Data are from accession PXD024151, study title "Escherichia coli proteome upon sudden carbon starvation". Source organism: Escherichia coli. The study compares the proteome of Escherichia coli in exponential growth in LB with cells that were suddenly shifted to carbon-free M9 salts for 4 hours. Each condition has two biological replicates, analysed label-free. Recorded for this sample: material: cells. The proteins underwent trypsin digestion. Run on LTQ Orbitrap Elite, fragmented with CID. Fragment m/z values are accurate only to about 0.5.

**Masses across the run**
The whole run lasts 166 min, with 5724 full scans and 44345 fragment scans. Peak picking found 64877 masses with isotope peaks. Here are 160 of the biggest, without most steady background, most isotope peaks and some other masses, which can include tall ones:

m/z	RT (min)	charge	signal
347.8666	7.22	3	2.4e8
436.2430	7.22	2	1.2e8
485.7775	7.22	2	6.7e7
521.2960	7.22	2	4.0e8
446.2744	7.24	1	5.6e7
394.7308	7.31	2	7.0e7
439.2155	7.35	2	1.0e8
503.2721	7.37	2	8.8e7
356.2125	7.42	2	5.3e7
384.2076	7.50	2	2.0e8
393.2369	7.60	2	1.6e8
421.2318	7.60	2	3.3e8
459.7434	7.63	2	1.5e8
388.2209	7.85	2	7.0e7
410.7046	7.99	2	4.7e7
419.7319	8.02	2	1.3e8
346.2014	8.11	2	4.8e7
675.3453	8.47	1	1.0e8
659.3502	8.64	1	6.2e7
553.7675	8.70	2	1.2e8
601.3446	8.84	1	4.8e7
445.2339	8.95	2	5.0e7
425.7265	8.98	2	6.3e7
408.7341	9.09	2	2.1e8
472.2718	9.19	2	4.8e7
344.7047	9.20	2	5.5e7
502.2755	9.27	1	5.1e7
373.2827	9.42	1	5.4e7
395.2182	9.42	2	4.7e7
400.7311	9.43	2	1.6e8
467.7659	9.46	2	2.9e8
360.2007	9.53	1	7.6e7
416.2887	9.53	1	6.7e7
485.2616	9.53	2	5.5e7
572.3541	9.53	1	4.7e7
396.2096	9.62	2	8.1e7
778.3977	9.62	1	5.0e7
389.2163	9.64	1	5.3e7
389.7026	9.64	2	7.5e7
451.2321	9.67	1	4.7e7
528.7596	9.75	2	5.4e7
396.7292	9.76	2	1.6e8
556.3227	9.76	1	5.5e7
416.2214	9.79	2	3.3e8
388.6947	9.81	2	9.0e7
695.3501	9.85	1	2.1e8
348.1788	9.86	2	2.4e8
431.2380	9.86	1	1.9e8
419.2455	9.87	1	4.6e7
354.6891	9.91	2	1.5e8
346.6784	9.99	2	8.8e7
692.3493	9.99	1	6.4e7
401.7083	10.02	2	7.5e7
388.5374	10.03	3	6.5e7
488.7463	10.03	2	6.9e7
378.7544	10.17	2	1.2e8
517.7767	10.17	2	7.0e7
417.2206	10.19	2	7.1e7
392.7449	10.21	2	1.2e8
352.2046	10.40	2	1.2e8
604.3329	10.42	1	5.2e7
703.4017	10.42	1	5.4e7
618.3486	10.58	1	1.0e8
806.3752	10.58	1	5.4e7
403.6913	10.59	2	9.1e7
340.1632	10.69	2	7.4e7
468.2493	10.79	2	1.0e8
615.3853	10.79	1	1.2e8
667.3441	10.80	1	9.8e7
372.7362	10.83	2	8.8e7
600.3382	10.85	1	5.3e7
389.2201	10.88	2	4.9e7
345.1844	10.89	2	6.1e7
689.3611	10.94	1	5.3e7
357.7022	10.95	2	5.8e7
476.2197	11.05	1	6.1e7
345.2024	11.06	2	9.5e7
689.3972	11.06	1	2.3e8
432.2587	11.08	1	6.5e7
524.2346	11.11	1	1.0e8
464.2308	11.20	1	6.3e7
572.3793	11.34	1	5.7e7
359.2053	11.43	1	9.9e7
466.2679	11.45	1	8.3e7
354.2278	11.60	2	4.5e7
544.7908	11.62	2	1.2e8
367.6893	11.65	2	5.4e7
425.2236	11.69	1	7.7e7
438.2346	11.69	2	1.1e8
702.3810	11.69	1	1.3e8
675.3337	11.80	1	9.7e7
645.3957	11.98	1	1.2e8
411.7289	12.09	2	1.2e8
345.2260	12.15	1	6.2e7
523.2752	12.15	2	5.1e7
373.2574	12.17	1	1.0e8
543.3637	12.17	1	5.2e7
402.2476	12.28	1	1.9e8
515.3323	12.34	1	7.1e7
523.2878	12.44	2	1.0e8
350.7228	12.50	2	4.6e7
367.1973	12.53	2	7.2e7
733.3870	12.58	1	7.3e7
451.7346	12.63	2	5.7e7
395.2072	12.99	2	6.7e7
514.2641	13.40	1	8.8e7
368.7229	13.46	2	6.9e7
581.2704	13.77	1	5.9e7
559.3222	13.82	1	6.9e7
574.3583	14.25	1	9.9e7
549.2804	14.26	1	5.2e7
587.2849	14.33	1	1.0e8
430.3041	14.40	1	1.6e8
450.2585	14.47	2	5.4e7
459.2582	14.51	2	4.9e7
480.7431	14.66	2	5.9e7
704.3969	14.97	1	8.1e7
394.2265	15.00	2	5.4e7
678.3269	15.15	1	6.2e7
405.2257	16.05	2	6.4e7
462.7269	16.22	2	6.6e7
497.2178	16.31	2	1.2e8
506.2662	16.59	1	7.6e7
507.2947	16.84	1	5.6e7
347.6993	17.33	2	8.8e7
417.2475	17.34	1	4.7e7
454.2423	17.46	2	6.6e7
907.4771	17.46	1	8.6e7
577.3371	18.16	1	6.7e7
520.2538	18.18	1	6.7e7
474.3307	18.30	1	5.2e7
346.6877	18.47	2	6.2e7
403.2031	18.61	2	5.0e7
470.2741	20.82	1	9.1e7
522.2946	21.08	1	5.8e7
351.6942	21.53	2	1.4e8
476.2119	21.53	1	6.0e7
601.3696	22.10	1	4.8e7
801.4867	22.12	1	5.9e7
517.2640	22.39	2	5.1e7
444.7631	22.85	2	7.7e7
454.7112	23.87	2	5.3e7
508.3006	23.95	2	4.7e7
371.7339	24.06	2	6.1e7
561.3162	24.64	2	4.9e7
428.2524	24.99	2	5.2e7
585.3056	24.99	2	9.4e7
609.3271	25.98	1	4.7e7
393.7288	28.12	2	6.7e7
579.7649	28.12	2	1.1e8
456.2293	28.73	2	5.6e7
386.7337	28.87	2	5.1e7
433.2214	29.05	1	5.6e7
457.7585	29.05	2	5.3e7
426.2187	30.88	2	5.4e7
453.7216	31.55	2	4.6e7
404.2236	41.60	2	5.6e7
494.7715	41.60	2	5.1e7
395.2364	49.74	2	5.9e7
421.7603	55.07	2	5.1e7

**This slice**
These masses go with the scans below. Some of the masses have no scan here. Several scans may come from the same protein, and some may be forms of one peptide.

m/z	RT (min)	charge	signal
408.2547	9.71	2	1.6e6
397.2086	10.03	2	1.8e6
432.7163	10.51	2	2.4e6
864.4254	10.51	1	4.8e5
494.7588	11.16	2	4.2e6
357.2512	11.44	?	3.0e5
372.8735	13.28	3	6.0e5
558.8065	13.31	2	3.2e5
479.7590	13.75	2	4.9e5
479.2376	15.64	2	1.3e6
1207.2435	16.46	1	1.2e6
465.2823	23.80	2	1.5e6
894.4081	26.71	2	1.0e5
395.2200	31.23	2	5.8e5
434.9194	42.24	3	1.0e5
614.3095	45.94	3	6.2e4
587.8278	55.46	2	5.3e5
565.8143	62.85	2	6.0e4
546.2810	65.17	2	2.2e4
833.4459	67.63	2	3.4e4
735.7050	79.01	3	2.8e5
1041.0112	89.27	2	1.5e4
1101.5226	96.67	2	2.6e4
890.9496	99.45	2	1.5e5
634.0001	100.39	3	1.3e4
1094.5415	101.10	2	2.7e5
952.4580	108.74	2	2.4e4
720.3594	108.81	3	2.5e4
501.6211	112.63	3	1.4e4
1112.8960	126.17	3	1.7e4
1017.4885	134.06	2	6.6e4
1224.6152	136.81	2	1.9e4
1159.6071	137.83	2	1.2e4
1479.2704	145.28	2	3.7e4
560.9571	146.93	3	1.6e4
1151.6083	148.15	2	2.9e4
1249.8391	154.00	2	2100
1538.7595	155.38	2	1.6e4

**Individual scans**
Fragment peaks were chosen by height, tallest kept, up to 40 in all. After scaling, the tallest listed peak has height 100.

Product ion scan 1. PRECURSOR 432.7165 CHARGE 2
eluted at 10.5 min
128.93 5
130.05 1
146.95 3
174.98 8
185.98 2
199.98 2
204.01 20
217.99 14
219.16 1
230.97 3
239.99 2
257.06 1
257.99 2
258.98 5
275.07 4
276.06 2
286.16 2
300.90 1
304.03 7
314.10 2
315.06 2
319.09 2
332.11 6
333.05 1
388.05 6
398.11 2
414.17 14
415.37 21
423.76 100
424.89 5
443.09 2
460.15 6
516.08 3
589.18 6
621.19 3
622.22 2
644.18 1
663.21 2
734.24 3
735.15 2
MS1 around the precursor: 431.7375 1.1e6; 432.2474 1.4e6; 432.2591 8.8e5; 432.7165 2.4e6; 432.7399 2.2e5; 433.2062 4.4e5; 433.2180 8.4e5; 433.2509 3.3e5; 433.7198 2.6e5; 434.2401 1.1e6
Possible identities:
#1 QFEQQGK [firm]
Protein: Signal recognition particle receptor FtsY (ftsY, P10121)
Peaks accounted for: y1 at 146.95, y2 at 204.01, y3 at 332.11, y4 at 460.15, y5 at 589.18, y1-H2O at 128.93, y2-H2O at 185.98, y4-NH3 at 443.09, b2-NH3 at 258.98, b3-NH3 at 388.05, b4-NH3 at 516.08, prec-H2O 2+ at 423.76

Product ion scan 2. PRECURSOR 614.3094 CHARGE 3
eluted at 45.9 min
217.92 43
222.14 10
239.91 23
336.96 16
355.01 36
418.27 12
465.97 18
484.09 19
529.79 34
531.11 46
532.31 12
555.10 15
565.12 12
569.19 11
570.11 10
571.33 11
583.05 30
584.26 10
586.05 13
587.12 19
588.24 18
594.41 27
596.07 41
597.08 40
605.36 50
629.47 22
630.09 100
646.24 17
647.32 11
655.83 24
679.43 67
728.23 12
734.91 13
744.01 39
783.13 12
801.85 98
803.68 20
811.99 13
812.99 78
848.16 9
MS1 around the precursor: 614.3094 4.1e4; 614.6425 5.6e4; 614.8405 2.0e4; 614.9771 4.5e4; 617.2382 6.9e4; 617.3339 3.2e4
Possible identities:
#1 [-17.0265]-QKDEVAERQQDLAEAK [firm]
Protein: Protein YqjC (yqjC, P42616)
Peaks accounted for: y2 at 217.92, y5 at 531.11, y6 at 646.24, y9 2+ at 529.79, y10 2+ at 594.41, y11 2+ at 630.09, y12 2+ at 679.43, y13 2+ at 744.01, y14 2+ at 801.85, b2 at 239.91, b3 at 355.01, b4 at 484.09, b5 at 583.05, b7 at 783.13, b11 2+ at 655.83, b3-H2O at 336.96, b4-H2O at 465.97, b5-H2O at 565.12, a5 at 555.10, y5 M+1 at 532.31

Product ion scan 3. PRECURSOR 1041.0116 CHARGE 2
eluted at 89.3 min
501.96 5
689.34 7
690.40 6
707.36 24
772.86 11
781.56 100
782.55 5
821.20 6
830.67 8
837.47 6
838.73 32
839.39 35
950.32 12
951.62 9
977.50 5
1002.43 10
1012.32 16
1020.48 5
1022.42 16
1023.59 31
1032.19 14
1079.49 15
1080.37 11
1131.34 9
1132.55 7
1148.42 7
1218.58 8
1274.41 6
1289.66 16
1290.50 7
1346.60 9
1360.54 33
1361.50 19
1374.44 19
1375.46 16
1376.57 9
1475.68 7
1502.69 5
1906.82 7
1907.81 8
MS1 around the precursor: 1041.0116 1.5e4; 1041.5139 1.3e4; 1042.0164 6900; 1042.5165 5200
Possible identities:
#1 AAFDDAIAARENEQQYIR [good]
Protein: Protein HflK (hflK, P0ABC8)
Peaks accounted for: y5 at 707.36, y7 at 950.32, y8 at 1079.49, y13 2+ at 781.56, y14 2+ at 839.39, b10 at 1002.43, b11 at 1131.34, b13 at 1374.44, b14 at 1502.69, b17 at 1906.82, y9-NH3 at 1218.58, y10-NH3 at 1289.66, y11-NH3 at 1360.54, a13 at 1346.60, y13-H2O 2+ or y13-NH3 2+ at 772.86, prec-H2O 2+ at 1032.19, y8 M+1 at 1080.37, y10-NH3 M+1 at 1290.50, y11-NH3 M+1 at 1361.50, b13 M+1 at 1375.46, b17 M+1 at 1907.81

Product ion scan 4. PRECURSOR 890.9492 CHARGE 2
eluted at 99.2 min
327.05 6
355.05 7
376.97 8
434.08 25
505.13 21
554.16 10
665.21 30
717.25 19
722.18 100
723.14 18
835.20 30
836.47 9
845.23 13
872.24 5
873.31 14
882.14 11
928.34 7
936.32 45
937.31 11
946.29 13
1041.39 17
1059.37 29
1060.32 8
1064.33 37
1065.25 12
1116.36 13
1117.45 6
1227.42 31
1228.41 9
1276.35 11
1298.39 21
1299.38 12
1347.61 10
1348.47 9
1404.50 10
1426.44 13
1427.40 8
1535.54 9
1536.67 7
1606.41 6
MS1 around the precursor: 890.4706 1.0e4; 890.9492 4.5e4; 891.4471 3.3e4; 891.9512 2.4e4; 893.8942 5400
Possible identities:
#1 AIAVQAYQTLGC[+57.0215]AGMAR [firm]
Protein: D-alanine--D-alanine ligase A (ddlA, P0A6J9)
Peaks accounted for: y3 at 376.97, y4 at 434.08, y5 at 505.13, y6 at 665.21, y7 at 722.18, y8 at 835.20, y9 at 936.32, y10 at 1064.33, y11 at 1227.42, y12 at 1298.39, y13 at 1426.44, b4 at 355.05, b6 at 554.16, b7 at 717.25, b8 at 845.23, b9 at 946.29, b10 at 1059.37, b11 at 1116.36, b12 at 1276.35, b13 at 1347.61, b14 at 1404.50, b15 at 1535.54, b16 at 1606.41, b9-H2O at 928.34, b10-H2O at 1041.39, a4 at 327.05, y7 M+1 at 723.14, y9 M+1 at 937.31, b10 M+1 at 1060.32, y10 M+1 at 1065.25, b11 M+1 at 1117.45, y11 M+1 at 1228.41, y12 M+1 at 1299.38, b13 M+1 at 1348.47, y13 M+1 at 1427.40, b15 M+1 at 1536.67

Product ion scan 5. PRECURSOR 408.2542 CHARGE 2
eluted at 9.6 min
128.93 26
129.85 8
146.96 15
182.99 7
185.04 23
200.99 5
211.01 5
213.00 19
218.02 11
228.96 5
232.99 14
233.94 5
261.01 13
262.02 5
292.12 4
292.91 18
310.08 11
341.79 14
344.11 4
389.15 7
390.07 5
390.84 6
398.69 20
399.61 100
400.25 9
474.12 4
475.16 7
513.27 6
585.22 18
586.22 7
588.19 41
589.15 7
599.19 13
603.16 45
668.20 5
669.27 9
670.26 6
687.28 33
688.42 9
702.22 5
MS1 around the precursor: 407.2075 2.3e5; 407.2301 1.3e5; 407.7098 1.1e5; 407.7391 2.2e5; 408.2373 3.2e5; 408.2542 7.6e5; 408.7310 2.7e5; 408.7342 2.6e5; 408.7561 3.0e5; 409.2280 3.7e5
Possible identities:
#1 KVLVNDK [firm]
Protein: Protein HflK (hflK, P0ABC8)
Peaks accounted for: y1 at 146.96, y2 at 262.02, y4 at 475.16, y5 at 588.19, y6 at 687.28, y6 2+ at 344.11, b6 at 669.27, y1-H2O at 128.93, b2-NH3 at 211.01, prec-H2O 2+ at 399.61, y5 M+1 at 589.15, y6 M+1 at 688.42

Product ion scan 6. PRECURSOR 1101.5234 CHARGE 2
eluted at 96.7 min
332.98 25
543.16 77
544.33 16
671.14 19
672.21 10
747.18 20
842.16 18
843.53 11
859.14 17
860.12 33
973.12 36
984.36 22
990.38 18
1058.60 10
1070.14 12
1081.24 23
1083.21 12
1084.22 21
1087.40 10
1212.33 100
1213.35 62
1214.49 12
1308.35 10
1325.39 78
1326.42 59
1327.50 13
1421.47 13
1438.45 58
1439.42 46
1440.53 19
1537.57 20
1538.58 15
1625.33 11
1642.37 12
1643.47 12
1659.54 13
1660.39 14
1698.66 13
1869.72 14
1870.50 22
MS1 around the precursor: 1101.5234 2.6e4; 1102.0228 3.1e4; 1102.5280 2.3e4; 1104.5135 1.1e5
Possible identities:
#1 FDGNAC[+57.0215]VLLNNN[-17.0265]SEQPIGTR [speculative]
#2 FDGNAC[+57.0215]VLLN[-17.0265]NNSEQPIGTR [speculative]
Protein: Large ribosomal subunit protein uL14 (rplN, P0ADY5), if the peptide is right
Fragments explained for the first candidate: y3 at 332.98, y5 at 543.16, y6 at 671.14, y9 at 984.36, y11 at 1212.33, y12 at 1325.39, y13 at 1438.45, y14 at 1537.57, b9 at 990.38, b15 at 1659.54, b17 at 1869.72, y10-NH3 at 1081.24, y12-NH3 at 1308.35, y13-NH3 at 1421.47, b7-NH3 at 747.18, b8-H2O at 859.14, b8-NH3 at 860.12, b9-NH3 at 973.12, b10-NH3 at 1087.40, b15-NH3 at 1642.37, y5 M+1 at 544.33, y6 M+1 at 672.21, y11 M+1 at 1213.35, y12 M+1 at 1326.42, y13 M+1 at 1439.42, y14 M+1 at 1538.58, b15-NH3 M+1 at 1643.47, b15 M+1 at 1660.39

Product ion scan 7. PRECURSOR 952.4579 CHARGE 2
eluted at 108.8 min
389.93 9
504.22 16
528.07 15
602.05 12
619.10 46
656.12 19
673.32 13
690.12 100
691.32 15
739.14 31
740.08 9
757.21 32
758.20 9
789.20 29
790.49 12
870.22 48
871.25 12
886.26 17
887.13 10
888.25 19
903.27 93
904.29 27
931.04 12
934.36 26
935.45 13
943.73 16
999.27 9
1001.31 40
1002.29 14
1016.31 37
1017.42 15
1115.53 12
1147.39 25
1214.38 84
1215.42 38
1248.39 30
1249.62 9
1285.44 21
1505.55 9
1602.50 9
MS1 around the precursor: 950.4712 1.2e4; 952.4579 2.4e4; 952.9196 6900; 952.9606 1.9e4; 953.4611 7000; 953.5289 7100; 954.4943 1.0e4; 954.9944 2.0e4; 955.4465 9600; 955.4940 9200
Possible identities:
#1 [+26.0157]-MIQEQTMLNVADNSGAR [good]
Protein: Large ribosomal subunit protein uL14 (rplN, P0ADY5)
Peaks accounted for: y4 at 389.93, y5 at 504.22, y6 at 619.10, y7 at 690.12, y8 at 789.20, y9 at 903.27, y10 at 1016.31, y11 at 1147.39, y12 at 1248.39, y14 at 1505.55, b4 at 528.07, b5 at 656.12, b6 at 757.21, b7 at 888.25, b8 at 1001.31, b10 at 1214.38, b11 at 1285.44, y6-NH3 at 602.05, y9-NH3 at 886.26, y10-NH3 at 999.27, b6-H2O at 739.14, b7-H2O at 870.22, b6 M+1 at 758.20, y9-NH3 M+1 at 887.13, y9 M+1 at 904.29, b8 M+1 at 1002.29, y10 M+1 at 1017.42, b10 M+1 at 1215.42

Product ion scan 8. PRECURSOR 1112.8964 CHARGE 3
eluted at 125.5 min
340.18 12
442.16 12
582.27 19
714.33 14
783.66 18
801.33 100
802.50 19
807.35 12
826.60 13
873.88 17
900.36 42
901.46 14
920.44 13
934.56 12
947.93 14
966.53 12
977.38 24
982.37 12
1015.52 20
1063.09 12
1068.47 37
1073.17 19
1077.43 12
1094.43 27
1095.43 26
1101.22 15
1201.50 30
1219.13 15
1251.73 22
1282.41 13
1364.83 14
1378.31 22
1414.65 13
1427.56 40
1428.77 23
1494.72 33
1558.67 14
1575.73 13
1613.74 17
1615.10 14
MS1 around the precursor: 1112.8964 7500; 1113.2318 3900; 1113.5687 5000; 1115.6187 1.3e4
Possible identities:
#1 WN[+0.9840]RLAPVSSPDGVAGGFAGISNDSLIFAGGAGFK [speculative]
#2 WNRLAPVSSPDGVAGGFAGISN[+0.9840]DSLIFAGGAGFK [speculative]
Protein: N-acetylneuraminate epimerase (nanM, Q8X554), if the peptide is right
Fragments explained for the first candidate: y33 2+ at 1575.73, b16 2+ at 783.66, b20 2+ at 977.38, y20-H2O 2+ at 934.56

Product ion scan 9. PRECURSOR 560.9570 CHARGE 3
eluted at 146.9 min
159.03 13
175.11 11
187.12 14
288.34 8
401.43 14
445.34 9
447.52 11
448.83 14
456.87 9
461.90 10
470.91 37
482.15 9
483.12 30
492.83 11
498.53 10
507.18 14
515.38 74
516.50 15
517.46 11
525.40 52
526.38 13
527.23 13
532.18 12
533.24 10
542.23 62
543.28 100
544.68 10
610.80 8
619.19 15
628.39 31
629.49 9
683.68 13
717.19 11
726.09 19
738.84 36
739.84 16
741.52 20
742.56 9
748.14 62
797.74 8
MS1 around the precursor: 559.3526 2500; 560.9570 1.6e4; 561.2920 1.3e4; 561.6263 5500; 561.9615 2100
Possible identities:
#1 SVEELNTELLNLLR with a calcium ion in place of two protons (+37.947 Da); the site is not settled [good]
Protein: Large ribosomal subunit protein uL29 (rpmC, P0A7M8)
Peaks accounted for: y1 at 175.11, y2 at 288.34, y3 at 401.43, y4 at 515.38, y5 at 628.39, y6 at 741.52, y9 2+ at 543.28, y11 2+ at 683.68, y12 2+ at 748.14, y13 2+ at 797.74, b2 at 187.12, b4 at 483.12, b8 2+ at 470.91, b9 2+ at 527.23, b8-H2O 2+ at 461.90, y4 M+1 at 516.50, y5 M+1 at 629.49, y6 M+1 at 742.56

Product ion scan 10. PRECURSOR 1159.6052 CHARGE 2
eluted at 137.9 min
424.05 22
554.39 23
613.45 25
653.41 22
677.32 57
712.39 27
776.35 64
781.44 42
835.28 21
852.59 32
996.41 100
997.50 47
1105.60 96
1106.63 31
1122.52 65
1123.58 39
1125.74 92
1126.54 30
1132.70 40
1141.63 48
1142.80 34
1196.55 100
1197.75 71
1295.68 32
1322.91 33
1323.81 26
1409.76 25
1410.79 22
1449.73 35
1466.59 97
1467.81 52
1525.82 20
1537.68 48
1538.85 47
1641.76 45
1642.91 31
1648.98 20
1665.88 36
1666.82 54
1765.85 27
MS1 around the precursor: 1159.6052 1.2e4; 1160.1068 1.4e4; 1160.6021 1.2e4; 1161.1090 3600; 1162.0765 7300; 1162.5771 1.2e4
Possible identities:
#1 QVAAALVQAGNVAEGYVNGM[+15.9949]LAR [firm]
Protein: Multiphosphoryl transfer protein (fruB, P69812)
Peaks accounted for: y6 at 677.32, y7 at 776.35, y9 at 996.41, y10 at 1125.74, y11 at 1196.55, y12 at 1295.68, y13 at 1409.76, y14 at 1466.59, y15 at 1537.68, y16 at 1665.88, b6 at 554.39, b7 at 653.41, b8 at 781.44, b9 at 852.59, b12 at 1122.52, b14 at 1322.91, b17 at 1641.76, b5-NH3 at 424.05, b9-NH3 at 835.28, b16-NH3 at 1525.82, y9 M+1 at 997.50, b12 M+1 at 1123.58, b14 M+1 at 1323.81, y13 M+1 at 1410.79, y15 M+1 at 1538.85, b17 M+1 at 1642.91

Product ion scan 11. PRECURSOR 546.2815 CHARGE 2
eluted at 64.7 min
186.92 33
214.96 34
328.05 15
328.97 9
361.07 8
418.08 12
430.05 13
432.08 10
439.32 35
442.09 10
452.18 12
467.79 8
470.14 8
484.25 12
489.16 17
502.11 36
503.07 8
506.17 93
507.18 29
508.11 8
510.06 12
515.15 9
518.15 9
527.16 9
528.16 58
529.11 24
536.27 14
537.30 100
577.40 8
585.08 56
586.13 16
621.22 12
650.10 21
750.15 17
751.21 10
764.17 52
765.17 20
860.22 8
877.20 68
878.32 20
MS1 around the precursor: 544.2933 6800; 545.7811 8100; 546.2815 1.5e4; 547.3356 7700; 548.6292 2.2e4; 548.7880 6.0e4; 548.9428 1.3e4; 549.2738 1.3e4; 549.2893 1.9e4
Possible identities:
#1 TLLNTMQDR [firm]
Protein: HTH-type transcriptional regulator SgrR (sgrR, Q8XA02)
Peaks accounted for: y3 at 418.08, y5 at 650.10, y6 at 764.17, y7 at 877.20, y7 2+ at 439.32, b2 at 214.96, b3 at 328.05, b4 at 442.09, y7-NH3 at 860.22, a2 at 186.92, a5 at 515.15, prec-H2O 2+ at 537.30, y6 M+1 at 765.17, y7 M+1 at 878.32

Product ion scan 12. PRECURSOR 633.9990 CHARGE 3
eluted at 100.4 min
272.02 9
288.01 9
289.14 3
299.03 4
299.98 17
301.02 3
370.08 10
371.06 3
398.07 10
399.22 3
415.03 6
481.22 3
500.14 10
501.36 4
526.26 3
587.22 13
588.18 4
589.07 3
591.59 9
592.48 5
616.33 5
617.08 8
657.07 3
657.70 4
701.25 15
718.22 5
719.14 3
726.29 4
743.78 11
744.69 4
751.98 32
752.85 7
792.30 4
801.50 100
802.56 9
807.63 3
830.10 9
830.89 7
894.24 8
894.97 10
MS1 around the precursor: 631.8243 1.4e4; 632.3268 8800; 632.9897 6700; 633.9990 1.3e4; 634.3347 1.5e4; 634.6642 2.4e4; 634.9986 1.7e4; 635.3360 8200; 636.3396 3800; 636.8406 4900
Possible identities:
#1 AGLGVTARPVEMMSPDLR [firm]
Protein: Probable HTH-type transcriptional regulator LrhA (lrhA, Q8VWE6)
Peaks accounted for: y2 at 288.01, y4 at 500.14, y5 at 587.22, y6 at 718.22, y13 2+ at 751.98, y14 2+ at 801.50, y15 2+ at 830.10, b4 at 299.03, b5 at 398.07, b8 at 726.29, b11 2+ at 526.26, y14-H2O 2+ at 792.30, b6-H2O at 481.22, a5 at 370.08, b12 2+ or y16 3+ at 591.59, b5 M+1 at 399.22, y5 M+1 at 588.18, y6 M+1 at 719.14

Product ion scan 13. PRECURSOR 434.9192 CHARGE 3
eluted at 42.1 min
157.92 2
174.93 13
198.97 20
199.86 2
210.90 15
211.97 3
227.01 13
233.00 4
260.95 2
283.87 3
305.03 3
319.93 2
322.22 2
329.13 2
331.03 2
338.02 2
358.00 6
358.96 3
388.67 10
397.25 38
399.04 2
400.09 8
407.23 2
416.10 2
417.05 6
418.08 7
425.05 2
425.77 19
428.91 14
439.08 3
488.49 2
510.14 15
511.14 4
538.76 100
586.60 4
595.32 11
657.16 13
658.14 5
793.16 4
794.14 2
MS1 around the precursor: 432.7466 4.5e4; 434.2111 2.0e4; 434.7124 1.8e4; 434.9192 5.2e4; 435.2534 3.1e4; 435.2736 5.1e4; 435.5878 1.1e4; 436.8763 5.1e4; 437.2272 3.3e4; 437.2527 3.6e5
Possible identities:
#1 IITNLTEGASRK [good]
Protein: Signal recognition particle receptor FtsY (ftsY, P10121)
Peaks accounted for: y10 2+ at 538.76, y11 2+ at 595.32, y11 3+ at 397.25, b2 at 227.01, prec-H2O 3+ at 428.91

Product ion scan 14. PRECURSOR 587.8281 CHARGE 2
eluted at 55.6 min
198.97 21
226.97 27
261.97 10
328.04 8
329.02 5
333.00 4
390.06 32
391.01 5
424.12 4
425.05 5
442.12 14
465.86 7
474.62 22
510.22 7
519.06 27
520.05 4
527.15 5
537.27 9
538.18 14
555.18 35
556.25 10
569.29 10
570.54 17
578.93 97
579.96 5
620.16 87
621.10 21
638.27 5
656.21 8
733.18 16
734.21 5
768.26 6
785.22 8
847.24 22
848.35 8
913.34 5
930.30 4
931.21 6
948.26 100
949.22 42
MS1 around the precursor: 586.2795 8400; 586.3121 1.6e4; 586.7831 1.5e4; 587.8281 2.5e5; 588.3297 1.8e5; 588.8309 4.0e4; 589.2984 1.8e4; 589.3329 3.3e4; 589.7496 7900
Possible identities:
#1 IITNLTEGASR [firm]
Protein: Signal recognition particle receptor FtsY (ftsY, P10121)
Peaks accounted for: y2 at 261.97, y3 at 333.00, y4 at 390.06, y5 at 519.06, y6 at 620.16, y7 at 733.18, y8 at 847.24, y9 at 948.26, y9 2+ at 474.62, b2 at 226.97, b3 at 328.04, b4 at 442.12, b5 at 555.18, b6 at 656.21, b7 at 785.22, b9 at 913.34, y9-H2O at 930.30, y9-NH3 at 931.21, b4-H2O at 424.12, b4-NH3 at 425.05, b5-H2O at 537.27, b5-NH3 at 538.18, b6-H2O at 638.27, b7-NH3 at 768.26, a2 at 198.97, a5 at 527.15, prec-H2O 2+ at 578.93, y4 M+1 at 391.01, y5 M+1 at 520.05, b5 M+1 at 556.25, y6 M+1 at 621.10, y7 M+1 at 734.21, y8 M+1 at 848.35, y9 M+1 at 949.22

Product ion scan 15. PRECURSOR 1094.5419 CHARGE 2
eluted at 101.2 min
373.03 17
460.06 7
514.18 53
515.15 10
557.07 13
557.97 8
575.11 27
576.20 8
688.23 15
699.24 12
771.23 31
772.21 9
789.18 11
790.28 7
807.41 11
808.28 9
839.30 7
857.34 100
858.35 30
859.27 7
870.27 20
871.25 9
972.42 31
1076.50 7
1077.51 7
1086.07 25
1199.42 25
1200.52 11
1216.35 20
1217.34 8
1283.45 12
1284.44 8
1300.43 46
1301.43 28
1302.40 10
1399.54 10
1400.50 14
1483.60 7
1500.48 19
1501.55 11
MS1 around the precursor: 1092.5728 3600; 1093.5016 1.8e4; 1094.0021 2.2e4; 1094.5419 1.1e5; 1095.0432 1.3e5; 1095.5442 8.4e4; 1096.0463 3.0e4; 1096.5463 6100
Possible identities:
#1 [-17.0265]-QFNSDITVTNLDGTGKPANGR [firm]
Protein: Multiphosphoryl transfer protein (fruB, P69812)
Peaks accounted for: y5 at 514.18, y7 at 699.24, y9 at 857.34, y10 at 972.42, y13 at 1300.43, y14 at 1399.54, y15 at 1500.48, y16 2+ at 807.41, b3 at 373.03, b4 at 460.06, b5 at 575.11, b6 at 688.23, b7 at 789.18, b11 at 1216.35, y9-H2O at 839.30, y13-NH3 at 1283.45, y15-NH3 at 1483.60, b5-H2O at 557.07, b7-H2O at 771.23, b8-H2O at 870.27, y12 or b11-NH3 at 1199.42, y5 M+1 at 515.15, b5 M+1 at 576.20, y9 M+1 at 858.35, b11 M+1 at 1217.34, y13-NH3 M+1 at 1284.44, y13 M+1 at 1301.43, y15 M+1 at 1501.55

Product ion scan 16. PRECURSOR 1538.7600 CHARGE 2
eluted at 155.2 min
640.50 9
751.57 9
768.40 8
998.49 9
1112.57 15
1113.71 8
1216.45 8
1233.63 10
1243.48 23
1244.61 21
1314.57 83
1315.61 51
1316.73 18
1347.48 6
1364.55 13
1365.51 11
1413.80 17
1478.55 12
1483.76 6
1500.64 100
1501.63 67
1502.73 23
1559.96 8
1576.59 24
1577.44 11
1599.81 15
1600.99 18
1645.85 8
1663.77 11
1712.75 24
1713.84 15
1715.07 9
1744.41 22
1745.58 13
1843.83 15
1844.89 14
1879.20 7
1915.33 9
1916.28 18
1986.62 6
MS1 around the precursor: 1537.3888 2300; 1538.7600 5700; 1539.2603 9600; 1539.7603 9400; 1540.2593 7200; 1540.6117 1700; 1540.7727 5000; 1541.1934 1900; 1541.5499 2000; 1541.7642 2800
Possible identities:
#1 AANAFDVDGETAAMLVSVAMNDDQPIAVLK [good]
Protein: Multiphosphoryl transfer protein (fruB, P69812)
Peaks accounted for: y6 at 640.50, y7 at 768.40, y9 at 998.49, y10 at 1112.57, y11 at 1243.48, y12 at 1314.57, y13 at 1413.80, y14 at 1500.64, y15 at 1599.81, y16 at 1712.75, y17 at 1843.83, b13 at 1233.63, b14 at 1364.55, b16 at 1576.59, b17 at 1663.77, y14-NH3 at 1483.76, b13-NH3 at 1216.45, b14-NH3 at 1347.48, b17-H2O at 1645.85, y10 M+1 at 1113.71, y11 M+1 at 1244.61, y12 M+1 at 1315.61, b14 M+1 at 1365.51, y14 M+1 at 1501.63, b16 M+1 at 1577.44, y15 M+1 at 1600.99, y16 M+1 at 1713.84, y17 M+1 at 1844.89

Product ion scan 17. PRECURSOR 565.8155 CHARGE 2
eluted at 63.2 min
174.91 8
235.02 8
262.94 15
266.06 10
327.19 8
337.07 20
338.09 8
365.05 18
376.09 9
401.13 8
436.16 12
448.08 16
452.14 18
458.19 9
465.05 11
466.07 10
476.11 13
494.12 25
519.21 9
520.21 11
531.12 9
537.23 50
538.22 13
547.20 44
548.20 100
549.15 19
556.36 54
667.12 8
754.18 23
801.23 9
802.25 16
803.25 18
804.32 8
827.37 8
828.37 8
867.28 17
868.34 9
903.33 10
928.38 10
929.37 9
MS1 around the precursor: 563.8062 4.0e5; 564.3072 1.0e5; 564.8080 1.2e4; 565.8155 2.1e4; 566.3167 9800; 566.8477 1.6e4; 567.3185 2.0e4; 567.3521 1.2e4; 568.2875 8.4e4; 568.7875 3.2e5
Possible identities:
#1 NIVDAIDKSR [good]
Protein: D-alanine--D-alanine ligase A (ddlA, P0A6J9)
Peaks accounted for: y1 at 174.91, y8 at 903.33, b3 at 327.19, prec-H2O 2+ at 556.36

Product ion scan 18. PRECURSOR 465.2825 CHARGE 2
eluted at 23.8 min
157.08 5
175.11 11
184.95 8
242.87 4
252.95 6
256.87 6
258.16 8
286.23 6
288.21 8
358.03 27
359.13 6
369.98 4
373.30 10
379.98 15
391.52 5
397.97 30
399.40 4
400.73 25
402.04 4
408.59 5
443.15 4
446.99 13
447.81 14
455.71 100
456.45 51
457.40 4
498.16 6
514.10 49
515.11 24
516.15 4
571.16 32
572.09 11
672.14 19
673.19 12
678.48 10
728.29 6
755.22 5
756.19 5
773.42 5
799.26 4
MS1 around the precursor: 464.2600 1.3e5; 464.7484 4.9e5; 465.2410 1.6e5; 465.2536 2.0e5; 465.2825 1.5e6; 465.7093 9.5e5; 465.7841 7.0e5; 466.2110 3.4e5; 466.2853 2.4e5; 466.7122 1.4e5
Possible identities:
#1 REAITAIR [good]
#2 LATELARR [speculative]
Protein: Acyl-[acyl-carrier-protein]--UDP-N-acetylglucosamine O-acyltransferase (lpxA, Q8X8X8)
Fragments explained for the first candidate: y1 at 175.11, y2 at 288.21, y7 at 773.42, b2 at 286.23, b5 at 571.16, y1-H2O at 157.08, a2 at 258.16, prec-H2O 2+ at 456.45, b5 M+1 at 572.09

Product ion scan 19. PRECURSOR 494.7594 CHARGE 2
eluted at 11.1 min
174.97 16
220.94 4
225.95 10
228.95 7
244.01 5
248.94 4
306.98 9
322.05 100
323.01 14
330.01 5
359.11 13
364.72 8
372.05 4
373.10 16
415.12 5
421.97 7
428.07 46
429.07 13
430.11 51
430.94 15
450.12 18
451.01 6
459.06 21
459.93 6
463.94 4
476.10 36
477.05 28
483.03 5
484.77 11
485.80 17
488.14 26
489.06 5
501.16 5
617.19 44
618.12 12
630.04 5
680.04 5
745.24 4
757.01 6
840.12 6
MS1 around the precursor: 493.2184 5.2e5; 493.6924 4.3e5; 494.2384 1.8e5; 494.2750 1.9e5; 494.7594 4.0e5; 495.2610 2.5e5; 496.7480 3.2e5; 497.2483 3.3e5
Possible identities:
#1 AGDKEEAIR [firm]
Protein: Multiphosphoryl transfer protein (fruB, P69812)
Peaks accounted for: y1 at 174.97, y3 at 359.11, y4 at 488.14, y5 at 617.19, y6 at 745.24, y6 2+ at 373.10, y8 2+ at 459.06, b3 at 244.01, b4 at 372.05, b5 at 501.16, b6 at 630.04, y8-H2O 2+ at 450.12, b3-H2O at 225.95, b5-H2O at 483.03, prec-H2O 2+ at 485.80, y4 M+1 at 489.06, y5 M+1 at 618.12

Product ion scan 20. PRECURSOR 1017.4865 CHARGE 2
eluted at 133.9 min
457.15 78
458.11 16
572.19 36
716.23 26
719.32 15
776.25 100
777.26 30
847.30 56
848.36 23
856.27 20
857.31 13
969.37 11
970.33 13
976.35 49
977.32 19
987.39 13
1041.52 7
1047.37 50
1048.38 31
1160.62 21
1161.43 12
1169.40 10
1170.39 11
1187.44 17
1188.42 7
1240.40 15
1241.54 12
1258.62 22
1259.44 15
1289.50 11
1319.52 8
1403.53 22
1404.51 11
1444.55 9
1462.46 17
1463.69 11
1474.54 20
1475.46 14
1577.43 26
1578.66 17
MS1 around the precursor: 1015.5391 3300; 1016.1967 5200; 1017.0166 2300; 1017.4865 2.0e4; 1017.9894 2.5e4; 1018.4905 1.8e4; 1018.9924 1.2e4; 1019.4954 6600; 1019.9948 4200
Possible identities:
#1 EMISVANEIAEAGFDPQGR [firm]
Protein: Replicative DNA helicase DnaB (dnaB, P0ACB0)
Peaks accounted for: y4 at 457.15, y5 at 572.19, y6 at 719.32, y7 at 776.25, y8 at 847.30, y9 at 976.35, y10 at 1047.37, y11 at 1160.62, y12 at 1289.50, y13 at 1403.53, y14 at 1474.54, b9 at 987.39, b11 at 1187.44, b12 at 1258.62, b14 at 1462.46, b8-H2O at 856.27, b9-H2O at 969.37, b9-NH3 at 970.33, b10-NH3 at 1041.52, b11-H2O at 1169.40, b11-NH3 at 1170.39, b12-H2O at 1240.40, b14-H2O at 1444.55, y4 M+1 at 458.11, y7 M+1 at 777.26, y8 M+1 at 848.36, y9 M+1 at 977.32, y10 M+1 at 1048.38, y11 M+1 at 1161.43, b11 M+1 at 1188.42, b12-H2O M+1 at 1241.54, b12 M+1 at 1259.44, y13 M+1 at 1404.51, y14 M+1 at 1475.46

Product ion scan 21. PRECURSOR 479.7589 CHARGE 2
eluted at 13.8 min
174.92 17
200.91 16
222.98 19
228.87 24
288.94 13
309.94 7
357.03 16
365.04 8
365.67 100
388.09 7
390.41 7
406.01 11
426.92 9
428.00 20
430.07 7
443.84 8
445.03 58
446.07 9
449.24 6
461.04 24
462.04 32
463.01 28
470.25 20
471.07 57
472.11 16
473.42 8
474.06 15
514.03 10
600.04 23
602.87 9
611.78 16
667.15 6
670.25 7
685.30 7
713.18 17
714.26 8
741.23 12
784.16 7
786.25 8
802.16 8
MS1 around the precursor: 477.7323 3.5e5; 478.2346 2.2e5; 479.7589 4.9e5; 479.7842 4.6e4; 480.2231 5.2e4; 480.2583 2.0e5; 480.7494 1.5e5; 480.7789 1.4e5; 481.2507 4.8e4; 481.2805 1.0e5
Possible identities:
#1 VEIGDRNR [firm]
Protein: Acyl-[acyl-carrier-protein]--UDP-N-acetylglucosamine O-acyltransferase (lpxA, Q8X8X8)
Peaks accounted for: y1 at 174.92, y2 at 288.94, y3 at 445.03, y6 2+ at 365.67, y7 2+ at 430.07, b2 at 228.87, b5 at 514.03, b6 at 670.25, b7 at 784.16, y6-NH3 at 713.18, a2 at 200.91, y3 M+1 at 446.07, y6-NH3 M+1 at 714.26

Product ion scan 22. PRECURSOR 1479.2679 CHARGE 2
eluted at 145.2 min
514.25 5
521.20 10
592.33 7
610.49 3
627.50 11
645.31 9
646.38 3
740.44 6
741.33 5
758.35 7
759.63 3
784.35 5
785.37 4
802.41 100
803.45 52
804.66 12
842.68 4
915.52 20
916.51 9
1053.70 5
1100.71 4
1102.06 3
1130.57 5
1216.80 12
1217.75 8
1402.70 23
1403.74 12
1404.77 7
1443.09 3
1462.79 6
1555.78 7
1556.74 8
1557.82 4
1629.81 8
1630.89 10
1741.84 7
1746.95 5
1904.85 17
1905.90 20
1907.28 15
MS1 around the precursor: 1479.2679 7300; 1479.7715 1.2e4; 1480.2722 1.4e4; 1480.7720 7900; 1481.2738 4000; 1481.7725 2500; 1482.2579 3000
Possible identities:
#1 ISESEVIPVVC[+57.0215]DNIGESTLIPLATWSK [good]
Protein: Uncharacterized protein YrbL (yrbL, P64610)
Peaks accounted for: y4 at 521.20, y5 at 592.33, y7 at 802.41, y8 at 915.52, y11 at 1216.80, y13 at 1402.70, y15 at 1629.81, y17 at 1904.85, y20 2+ at 1100.71, b6 at 645.31, b7 at 758.35, b10 at 1053.70, b14 at 1555.78, b16 at 1741.84, y7-H2O at 784.35, b7-H2O at 740.44, b6 M+1 at 646.38, y7 M+1 at 803.45, y8 M+1 at 916.51, y11 M+1 at 1217.75, y13 M+1 at 1403.74, b14 M+1 at 1556.74, y17 M+1 at 1905.90

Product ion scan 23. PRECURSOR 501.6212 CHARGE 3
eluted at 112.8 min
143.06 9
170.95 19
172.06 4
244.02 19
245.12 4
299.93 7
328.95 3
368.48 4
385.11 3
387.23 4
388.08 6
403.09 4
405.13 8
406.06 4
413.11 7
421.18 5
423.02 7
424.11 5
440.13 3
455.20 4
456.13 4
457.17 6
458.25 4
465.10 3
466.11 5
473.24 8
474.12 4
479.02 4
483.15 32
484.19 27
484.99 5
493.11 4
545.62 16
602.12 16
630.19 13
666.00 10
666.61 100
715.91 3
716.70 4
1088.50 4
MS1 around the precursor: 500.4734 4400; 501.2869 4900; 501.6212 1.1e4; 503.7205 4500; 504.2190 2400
Possible identities:
#1 AVEIGSFLLGRDPK at M+1 [good]
Protein: Tryptophanase (tnaA, Q8XB34)
Peaks accounted for: y2 at 244.02, y8 2+ at 473.24, y10 2+ at 545.62, y11 2+ at 602.12, y12 2+ at 666.61, y13 2+ at 715.91, b2 at 170.95, b3 at 299.93, b4 at 413.11, b12 2+ at 630.19, a2 at 143.06, a4 at 385.11

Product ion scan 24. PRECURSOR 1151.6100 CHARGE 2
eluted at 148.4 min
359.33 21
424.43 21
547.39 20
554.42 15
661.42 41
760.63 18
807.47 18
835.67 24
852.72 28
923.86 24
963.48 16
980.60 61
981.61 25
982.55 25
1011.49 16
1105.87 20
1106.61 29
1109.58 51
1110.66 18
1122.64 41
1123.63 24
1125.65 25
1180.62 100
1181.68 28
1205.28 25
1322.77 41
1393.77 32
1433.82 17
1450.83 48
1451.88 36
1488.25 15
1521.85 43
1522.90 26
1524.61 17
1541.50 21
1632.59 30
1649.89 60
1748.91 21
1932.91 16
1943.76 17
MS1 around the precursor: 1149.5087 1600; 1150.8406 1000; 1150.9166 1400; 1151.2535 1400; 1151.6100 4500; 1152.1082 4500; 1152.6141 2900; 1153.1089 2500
Relative to scan 10, this peptide measures about 15.99 Da lighter. Shared peaks include that scan's b6, b9, b12 and b14. Shifted by that mass: scan 10's y6 to 661.42, y7 to 760.63, y9 to 980.60, y10 to 1109.58, y11 to 1180.62.
Possible identities:
#1 QVAAALVQAGNVAEGYVNGMLAR [firm]
Protein: Multiphosphoryl transfer protein (fruB, P69812)
Peaks accounted for: y3 at 359.33, y5 at 547.39, y6 at 661.42, y7 at 760.63, y9 at 980.60, y10 at 1109.58, y11 at 1180.62, y13 at 1393.77, y14 at 1450.83, y15 at 1521.85, y16 at 1649.89, y17 at 1748.91, y19 at 1932.91, b6 at 554.42, b9 at 852.72, b12 at 1122.64, b14 at 1322.77, y9-NH3 at 963.48, y14-NH3 at 1433.82, b5-NH3 at 424.43, b9-NH3 at 835.67, y9 M+1 at 981.61, y10 M+1 at 1110.66, b12 M+1 at 1123.63, y11 M+1 at 1181.68, y14 M+1 at 1451.88, y15 M+1 at 1522.90

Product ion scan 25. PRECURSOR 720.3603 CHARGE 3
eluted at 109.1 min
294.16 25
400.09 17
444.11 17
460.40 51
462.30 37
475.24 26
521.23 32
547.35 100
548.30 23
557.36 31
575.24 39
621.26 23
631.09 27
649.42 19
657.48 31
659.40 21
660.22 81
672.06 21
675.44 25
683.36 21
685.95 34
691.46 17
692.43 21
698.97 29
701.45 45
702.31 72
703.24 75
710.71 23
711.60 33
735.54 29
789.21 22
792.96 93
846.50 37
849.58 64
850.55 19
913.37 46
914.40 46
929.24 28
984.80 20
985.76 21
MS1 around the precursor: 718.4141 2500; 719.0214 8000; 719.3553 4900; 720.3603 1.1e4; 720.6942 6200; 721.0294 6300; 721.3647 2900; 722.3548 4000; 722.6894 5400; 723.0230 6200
Possible identities:
#1 DSMGAIDVPADKLWGAQTQR [good]
Protein: Fumarate hydratase class II (fumC, P05042)
Peaks accounted for: y6 at 660.22, y7 at 846.50, y12 2+ at 685.95, y13 2+ at 735.54, y14 2+ at 792.96, y15 2+ at 849.58, y17 2+ at 913.37, b5 at 462.30, b6 at 575.24, b8 at 789.21, b13 2+ at 657.48, b18 2+ at 929.24

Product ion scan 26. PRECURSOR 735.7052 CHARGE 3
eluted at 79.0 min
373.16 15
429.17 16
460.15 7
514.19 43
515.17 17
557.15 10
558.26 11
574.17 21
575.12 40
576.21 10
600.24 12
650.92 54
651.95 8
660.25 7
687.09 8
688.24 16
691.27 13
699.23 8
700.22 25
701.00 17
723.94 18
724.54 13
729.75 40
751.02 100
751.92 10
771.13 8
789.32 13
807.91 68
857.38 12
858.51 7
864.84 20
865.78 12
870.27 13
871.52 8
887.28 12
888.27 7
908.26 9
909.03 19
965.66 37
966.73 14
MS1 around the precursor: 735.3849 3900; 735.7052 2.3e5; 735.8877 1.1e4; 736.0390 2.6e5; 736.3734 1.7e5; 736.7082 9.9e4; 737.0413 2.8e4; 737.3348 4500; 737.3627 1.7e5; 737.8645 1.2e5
Against scan 15, the neutral mass is about 17.02 Da heavier. Recurring here: that scan's y5, y7 and y9.
Possible identities:
#1 QFNSDITVTNLDGTGKPANGR [firm]
Protein: Multiphosphoryl transfer protein (fruB, P69812)
Peaks accounted for: y5 at 514.19, y7 at 699.23, y9 at 857.38, y13 2+ at 650.92, y15 2+ at 751.02, y16 2+ at 807.91, y17 2+ at 864.84, y19 2+ at 965.66, b3-NH3 at 373.16, b4-NH3 at 460.15, b5-H2O at 574.17, b5-NH3 at 575.12, b6-NH3 at 688.24, b7-NH3 at 789.32, y12 2+ or y18-H2O 3+ at 600.24, prec-H2O 3+ at 729.75, y5 M+1 at 515.17, b5-NH3 M+1 at 576.21, y9 M+1 at 858.51

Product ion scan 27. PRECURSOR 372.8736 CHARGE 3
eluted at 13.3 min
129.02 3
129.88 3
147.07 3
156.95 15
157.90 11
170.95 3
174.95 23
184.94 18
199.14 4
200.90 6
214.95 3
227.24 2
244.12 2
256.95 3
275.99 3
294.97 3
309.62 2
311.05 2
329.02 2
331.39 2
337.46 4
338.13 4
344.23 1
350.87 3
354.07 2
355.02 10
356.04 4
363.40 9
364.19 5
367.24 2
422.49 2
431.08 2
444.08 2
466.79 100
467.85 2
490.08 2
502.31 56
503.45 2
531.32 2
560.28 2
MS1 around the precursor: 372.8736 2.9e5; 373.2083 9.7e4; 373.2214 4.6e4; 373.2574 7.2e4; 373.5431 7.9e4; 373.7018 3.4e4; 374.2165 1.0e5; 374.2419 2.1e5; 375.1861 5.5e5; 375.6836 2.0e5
Possible identities:
#1 LAAQDKDVTR [firm]
Protein: Penicillin-insensitive murein endopeptidase (mepA, Q8XCQ5)
Peaks accounted for: y1 at 174.95, y2 at 275.99, y4 at 490.08, y7 2+ at 431.08, y8 2+ at 466.79, y9 2+ at 502.31, b2 at 184.94, a2 or y1-H2O at 156.95

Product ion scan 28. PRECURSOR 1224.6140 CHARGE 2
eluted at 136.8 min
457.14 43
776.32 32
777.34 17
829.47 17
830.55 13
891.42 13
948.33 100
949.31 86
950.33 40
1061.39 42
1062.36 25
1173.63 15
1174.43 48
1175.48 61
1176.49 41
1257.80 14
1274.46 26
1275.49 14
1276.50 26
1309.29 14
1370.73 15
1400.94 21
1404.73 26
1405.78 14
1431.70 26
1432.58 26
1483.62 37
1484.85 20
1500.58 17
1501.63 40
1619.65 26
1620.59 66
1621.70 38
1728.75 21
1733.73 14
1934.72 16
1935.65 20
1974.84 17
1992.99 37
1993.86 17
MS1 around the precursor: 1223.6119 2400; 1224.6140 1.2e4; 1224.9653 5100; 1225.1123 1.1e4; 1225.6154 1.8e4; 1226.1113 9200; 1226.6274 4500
Possible identities:
#1 LSSQVSNLGMGTVLIGDMGMPAGGR [good]
Protein: Penicillin-insensitive murein endopeptidase (mepA, Q8XCQ5)
Peaks accounted for: y5 at 457.14, y8 at 776.32, y9 at 891.42, y10 at 948.33, y11 at 1061.39, y12 at 1174.43, y15 at 1431.70, y17 at 1619.65, b8 at 829.47, b12 at 1175.48, b13 at 1274.46, b15 at 1500.58, b14-NH3 at 1370.73, b20-NH3 at 1974.84, y8 M+1 at 777.34, y11 M+1 at 1062.36, b12 M+1 at 1176.49, b13 M+1 at 1275.49, y15 M+1 at 1432.58

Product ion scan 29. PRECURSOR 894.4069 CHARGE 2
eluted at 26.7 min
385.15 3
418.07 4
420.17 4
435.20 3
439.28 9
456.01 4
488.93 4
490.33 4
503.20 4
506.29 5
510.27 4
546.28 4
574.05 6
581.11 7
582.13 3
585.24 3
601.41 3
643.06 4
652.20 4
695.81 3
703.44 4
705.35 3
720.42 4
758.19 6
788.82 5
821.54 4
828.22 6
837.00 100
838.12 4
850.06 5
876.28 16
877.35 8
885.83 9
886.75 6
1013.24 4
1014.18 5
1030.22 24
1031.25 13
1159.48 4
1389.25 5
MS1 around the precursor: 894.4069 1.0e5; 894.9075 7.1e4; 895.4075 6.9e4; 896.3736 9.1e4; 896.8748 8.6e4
Possible identities:
#1 DPWGSSKPGGNSEGNGNK [firm]
Protein: Protein HflK (hflK, P0ABC8)
Peaks accounted for: y5 at 488.93, y7 at 705.35, y9 at 876.28, y11 at 1030.22, b4 at 456.01, b7 at 758.19, y11-NH3 at 1013.24, y17 2+ or b8-H2O at 837.00, y9 M+1 at 877.35, y11 M+1 at 1031.25

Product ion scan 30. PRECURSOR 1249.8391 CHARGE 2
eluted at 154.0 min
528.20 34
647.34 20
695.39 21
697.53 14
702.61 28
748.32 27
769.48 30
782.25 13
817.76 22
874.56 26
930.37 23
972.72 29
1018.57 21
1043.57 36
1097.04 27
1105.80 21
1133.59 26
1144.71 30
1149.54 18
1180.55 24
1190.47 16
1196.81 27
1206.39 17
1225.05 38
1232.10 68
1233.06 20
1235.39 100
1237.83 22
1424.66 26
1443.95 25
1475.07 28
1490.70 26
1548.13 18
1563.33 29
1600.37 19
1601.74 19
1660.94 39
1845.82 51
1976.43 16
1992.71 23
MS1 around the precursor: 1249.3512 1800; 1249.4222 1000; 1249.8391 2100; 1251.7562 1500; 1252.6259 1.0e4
Possible identities: none found

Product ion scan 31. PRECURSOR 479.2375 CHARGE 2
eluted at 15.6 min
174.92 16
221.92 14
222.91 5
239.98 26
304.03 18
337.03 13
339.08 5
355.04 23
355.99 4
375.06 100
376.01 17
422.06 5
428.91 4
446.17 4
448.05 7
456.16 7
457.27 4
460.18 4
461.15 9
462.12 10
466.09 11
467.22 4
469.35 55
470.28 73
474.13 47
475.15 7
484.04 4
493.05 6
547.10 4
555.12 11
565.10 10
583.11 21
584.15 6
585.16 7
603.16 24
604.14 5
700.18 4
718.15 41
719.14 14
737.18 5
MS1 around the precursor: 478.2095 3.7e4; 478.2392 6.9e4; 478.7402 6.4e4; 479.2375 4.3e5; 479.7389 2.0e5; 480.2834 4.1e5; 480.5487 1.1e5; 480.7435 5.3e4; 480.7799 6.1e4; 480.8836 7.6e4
Relative to scan 2, the neutral mass is about 883.45 Da lighter. Recurring here: that scan's b2, b3, b4 and b5.
Possible identities:
#1 [-17.0265]-QKDEVAER [firm]
Protein: Protein YqjC (yqjC, P42616)
Peaks accounted for: y1 at 174.92, y2 at 304.03, y3 at 375.06, y4 at 474.13, y5 at 603.16, y6 at 718.15, b2 at 239.98, b3 at 355.04, b4 at 484.04, b5 at 583.11, y5-H2O at 585.16, y6-H2O at 700.18, b2-H2O at 221.92, b3-H2O at 337.03, b4-H2O at 466.09, b5-H2O at 565.10, a5 at 555.12, prec-H2O 2+ at 470.28, b3 M+1 at 355.99, y3 M+1 at 376.01, b4-H2O M+1 at 467.22, y4 M+1 at 475.15, b5 M+1 at 584.15, y5 M+1 at 604.14, y6 M+1 at 719.14

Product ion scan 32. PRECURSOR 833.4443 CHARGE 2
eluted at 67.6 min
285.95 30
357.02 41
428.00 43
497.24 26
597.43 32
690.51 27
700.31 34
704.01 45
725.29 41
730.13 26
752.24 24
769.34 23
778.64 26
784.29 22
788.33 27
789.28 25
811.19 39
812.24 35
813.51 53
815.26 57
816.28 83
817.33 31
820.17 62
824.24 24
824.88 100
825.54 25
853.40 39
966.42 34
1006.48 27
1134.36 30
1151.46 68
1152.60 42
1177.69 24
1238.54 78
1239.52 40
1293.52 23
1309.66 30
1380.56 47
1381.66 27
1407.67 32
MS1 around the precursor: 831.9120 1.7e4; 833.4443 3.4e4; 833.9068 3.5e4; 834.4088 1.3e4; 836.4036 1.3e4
Possible identities:
#1 [+26.0157]-MQAASGQLQQSHLLK [fair]
Protein: Large ribosomal subunit protein uL29 (rpmC, P0A7M8), if the peptide is right
Peaks accounted for: y5 at 597.43, y6 at 725.29, y7 at 853.40, y8 at 966.42, y10 at 1151.46, y11 at 1238.54, y12 at 1309.66, y13 at 1380.56, b2 at 285.95, b3 at 357.02, b4 at 428.00, b7 at 700.31, b12 at 1293.52, b13 2+ at 704.01, b5-H2O at 497.24, prec-H2O 2+ at 824.24, y10 M+1 at 1152.60, y11 M+1 at 1239.52, y13 M+1 at 1381.66

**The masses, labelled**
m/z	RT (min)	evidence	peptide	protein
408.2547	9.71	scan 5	KVLVNDK	hflK
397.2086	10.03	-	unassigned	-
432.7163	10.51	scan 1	QFEQQGK	ftsY
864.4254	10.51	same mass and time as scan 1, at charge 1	QFEQQGK	ftsY
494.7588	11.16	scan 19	AGDKEEAIR	fruB
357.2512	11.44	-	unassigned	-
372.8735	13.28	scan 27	LAAQDKDVTR	mepA
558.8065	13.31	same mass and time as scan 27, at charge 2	LAAQDKDVTR	mepA
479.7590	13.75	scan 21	VEIGDRNR	lpxA
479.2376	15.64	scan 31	[-17.0265]-QKDEVAER	yqjC
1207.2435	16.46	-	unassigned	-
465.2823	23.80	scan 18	REAITAIR	lpxA
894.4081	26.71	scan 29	DPWGSSKPGGNSEGNGNK	hflK
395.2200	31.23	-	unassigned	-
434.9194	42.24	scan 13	IITNLTEGASRK	ftsY
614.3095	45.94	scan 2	[-17.0265]-QKDEVAERQQDLAEAK	yqjC
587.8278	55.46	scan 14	IITNLTEGASR	ftsY
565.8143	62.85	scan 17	NIVDAIDKSR	ddlA
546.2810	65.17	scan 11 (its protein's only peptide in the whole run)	TLLNTMQDR	sgrR (rests on one peptide)
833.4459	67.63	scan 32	[+26.0157]-MQAASGQLQQSHLLK (uncertain)	rpmC, if the peptide is right
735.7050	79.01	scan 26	QFNSDITVTNLDGTGKPANGR	fruB
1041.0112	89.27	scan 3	AAFDDAIAARENEQQYIR	hflK
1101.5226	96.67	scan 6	FDGNAC[+57.0215]VLLNNN[-17.0265]SEQPIGTR (only a guess)	rplN, if the peptide is right
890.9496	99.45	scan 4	AIAVQAYQTLGC[+57.0215]AGMAR	ddlA
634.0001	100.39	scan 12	AGLGVTARPVEMMSPDLR	lrhA
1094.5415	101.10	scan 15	[-17.0265]-QFNSDITVTNLDGTGKPANGR	fruB
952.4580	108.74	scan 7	[+26.0157]-MIQEQTMLNVADNSGAR	rplN
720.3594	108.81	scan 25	DSMGAIDVPADKLWGAQTQR	fumC
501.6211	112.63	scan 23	AVEIGSFLLGRDPK at M+1	tnaA
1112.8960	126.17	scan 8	WN[+0.9840]RLAPVSSPDGVAGGFAGISNDSLIFAGGAGFK (only a guess)	nanM, if the peptide is right
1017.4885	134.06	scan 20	EMISVANEIAEAGFDPQGR	dnaB
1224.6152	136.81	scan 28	LSSQVSNLGMGTVLIGDMGMPAGGR	mepA
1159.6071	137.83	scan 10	QVAAALVQAGNVAEGYVNGM[+15.9949]LAR	fruB
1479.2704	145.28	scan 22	ISESEVIPVVC[+57.0215]DNIGESTLIPLATWSK	yrbL
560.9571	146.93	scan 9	SVEELNTELLNLLR with a calcium ion in place of two protons (+37.947 Da); the site is not settled	rpmC
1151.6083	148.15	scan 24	QVAAALVQAGNVAEGYVNGMLAR	fruB
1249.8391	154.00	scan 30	unassigned	-
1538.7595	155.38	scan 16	AANAFDVDGETAAMLVSVAMNDDQPIAVLK	fruB

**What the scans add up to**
- Scans 1, 13 and 14: 3 peptides of Signal recognition particle receptor FtsY (ftsY, P10121). These scans cover residues 248-259 and 316-322 of its 497 residues.
- Scans 2 and 31: 2 peptides of Protein YqjC (yqjC, P42616). These scans cover residues 77-92 of its 122 residues.
- Scans 3, 5 and 29: 3 peptides of Protein HflK (hflK, P0ABC8). These scans cover residues 14-31, 249-266 and 340-346 of its 419 residues.
- Scans 4 and 17: 2 peptides of D-alanine--D-alanine ligase A (ddlA, P0A6J9). These scans cover residues 26-35 and 284-300 of its 364 residues.
- Scans 10, 15, 16, 19, 24 and 26: 4 peptides of Multiphosphoryl transfer protein (fruB, P69812). These scans cover residues 15-46, 220-249 and 312-332 of its 376 residues.
- Scans 18 and 21: 2 peptides of Acyl-[acyl-carrier-protein]--UDP-N-acetylglucosamine O-acyltransferase (lpxA, Q8X8X8). These scans cover residues 84-91 and 209-216 of its 262 residues.
- Scans 27 and 28: 2 peptides of Penicillin-insensitive murein endopeptidase (mepA, Q8XCQ5). These scans cover residues 81-105 and 166-175 of its 274 residues.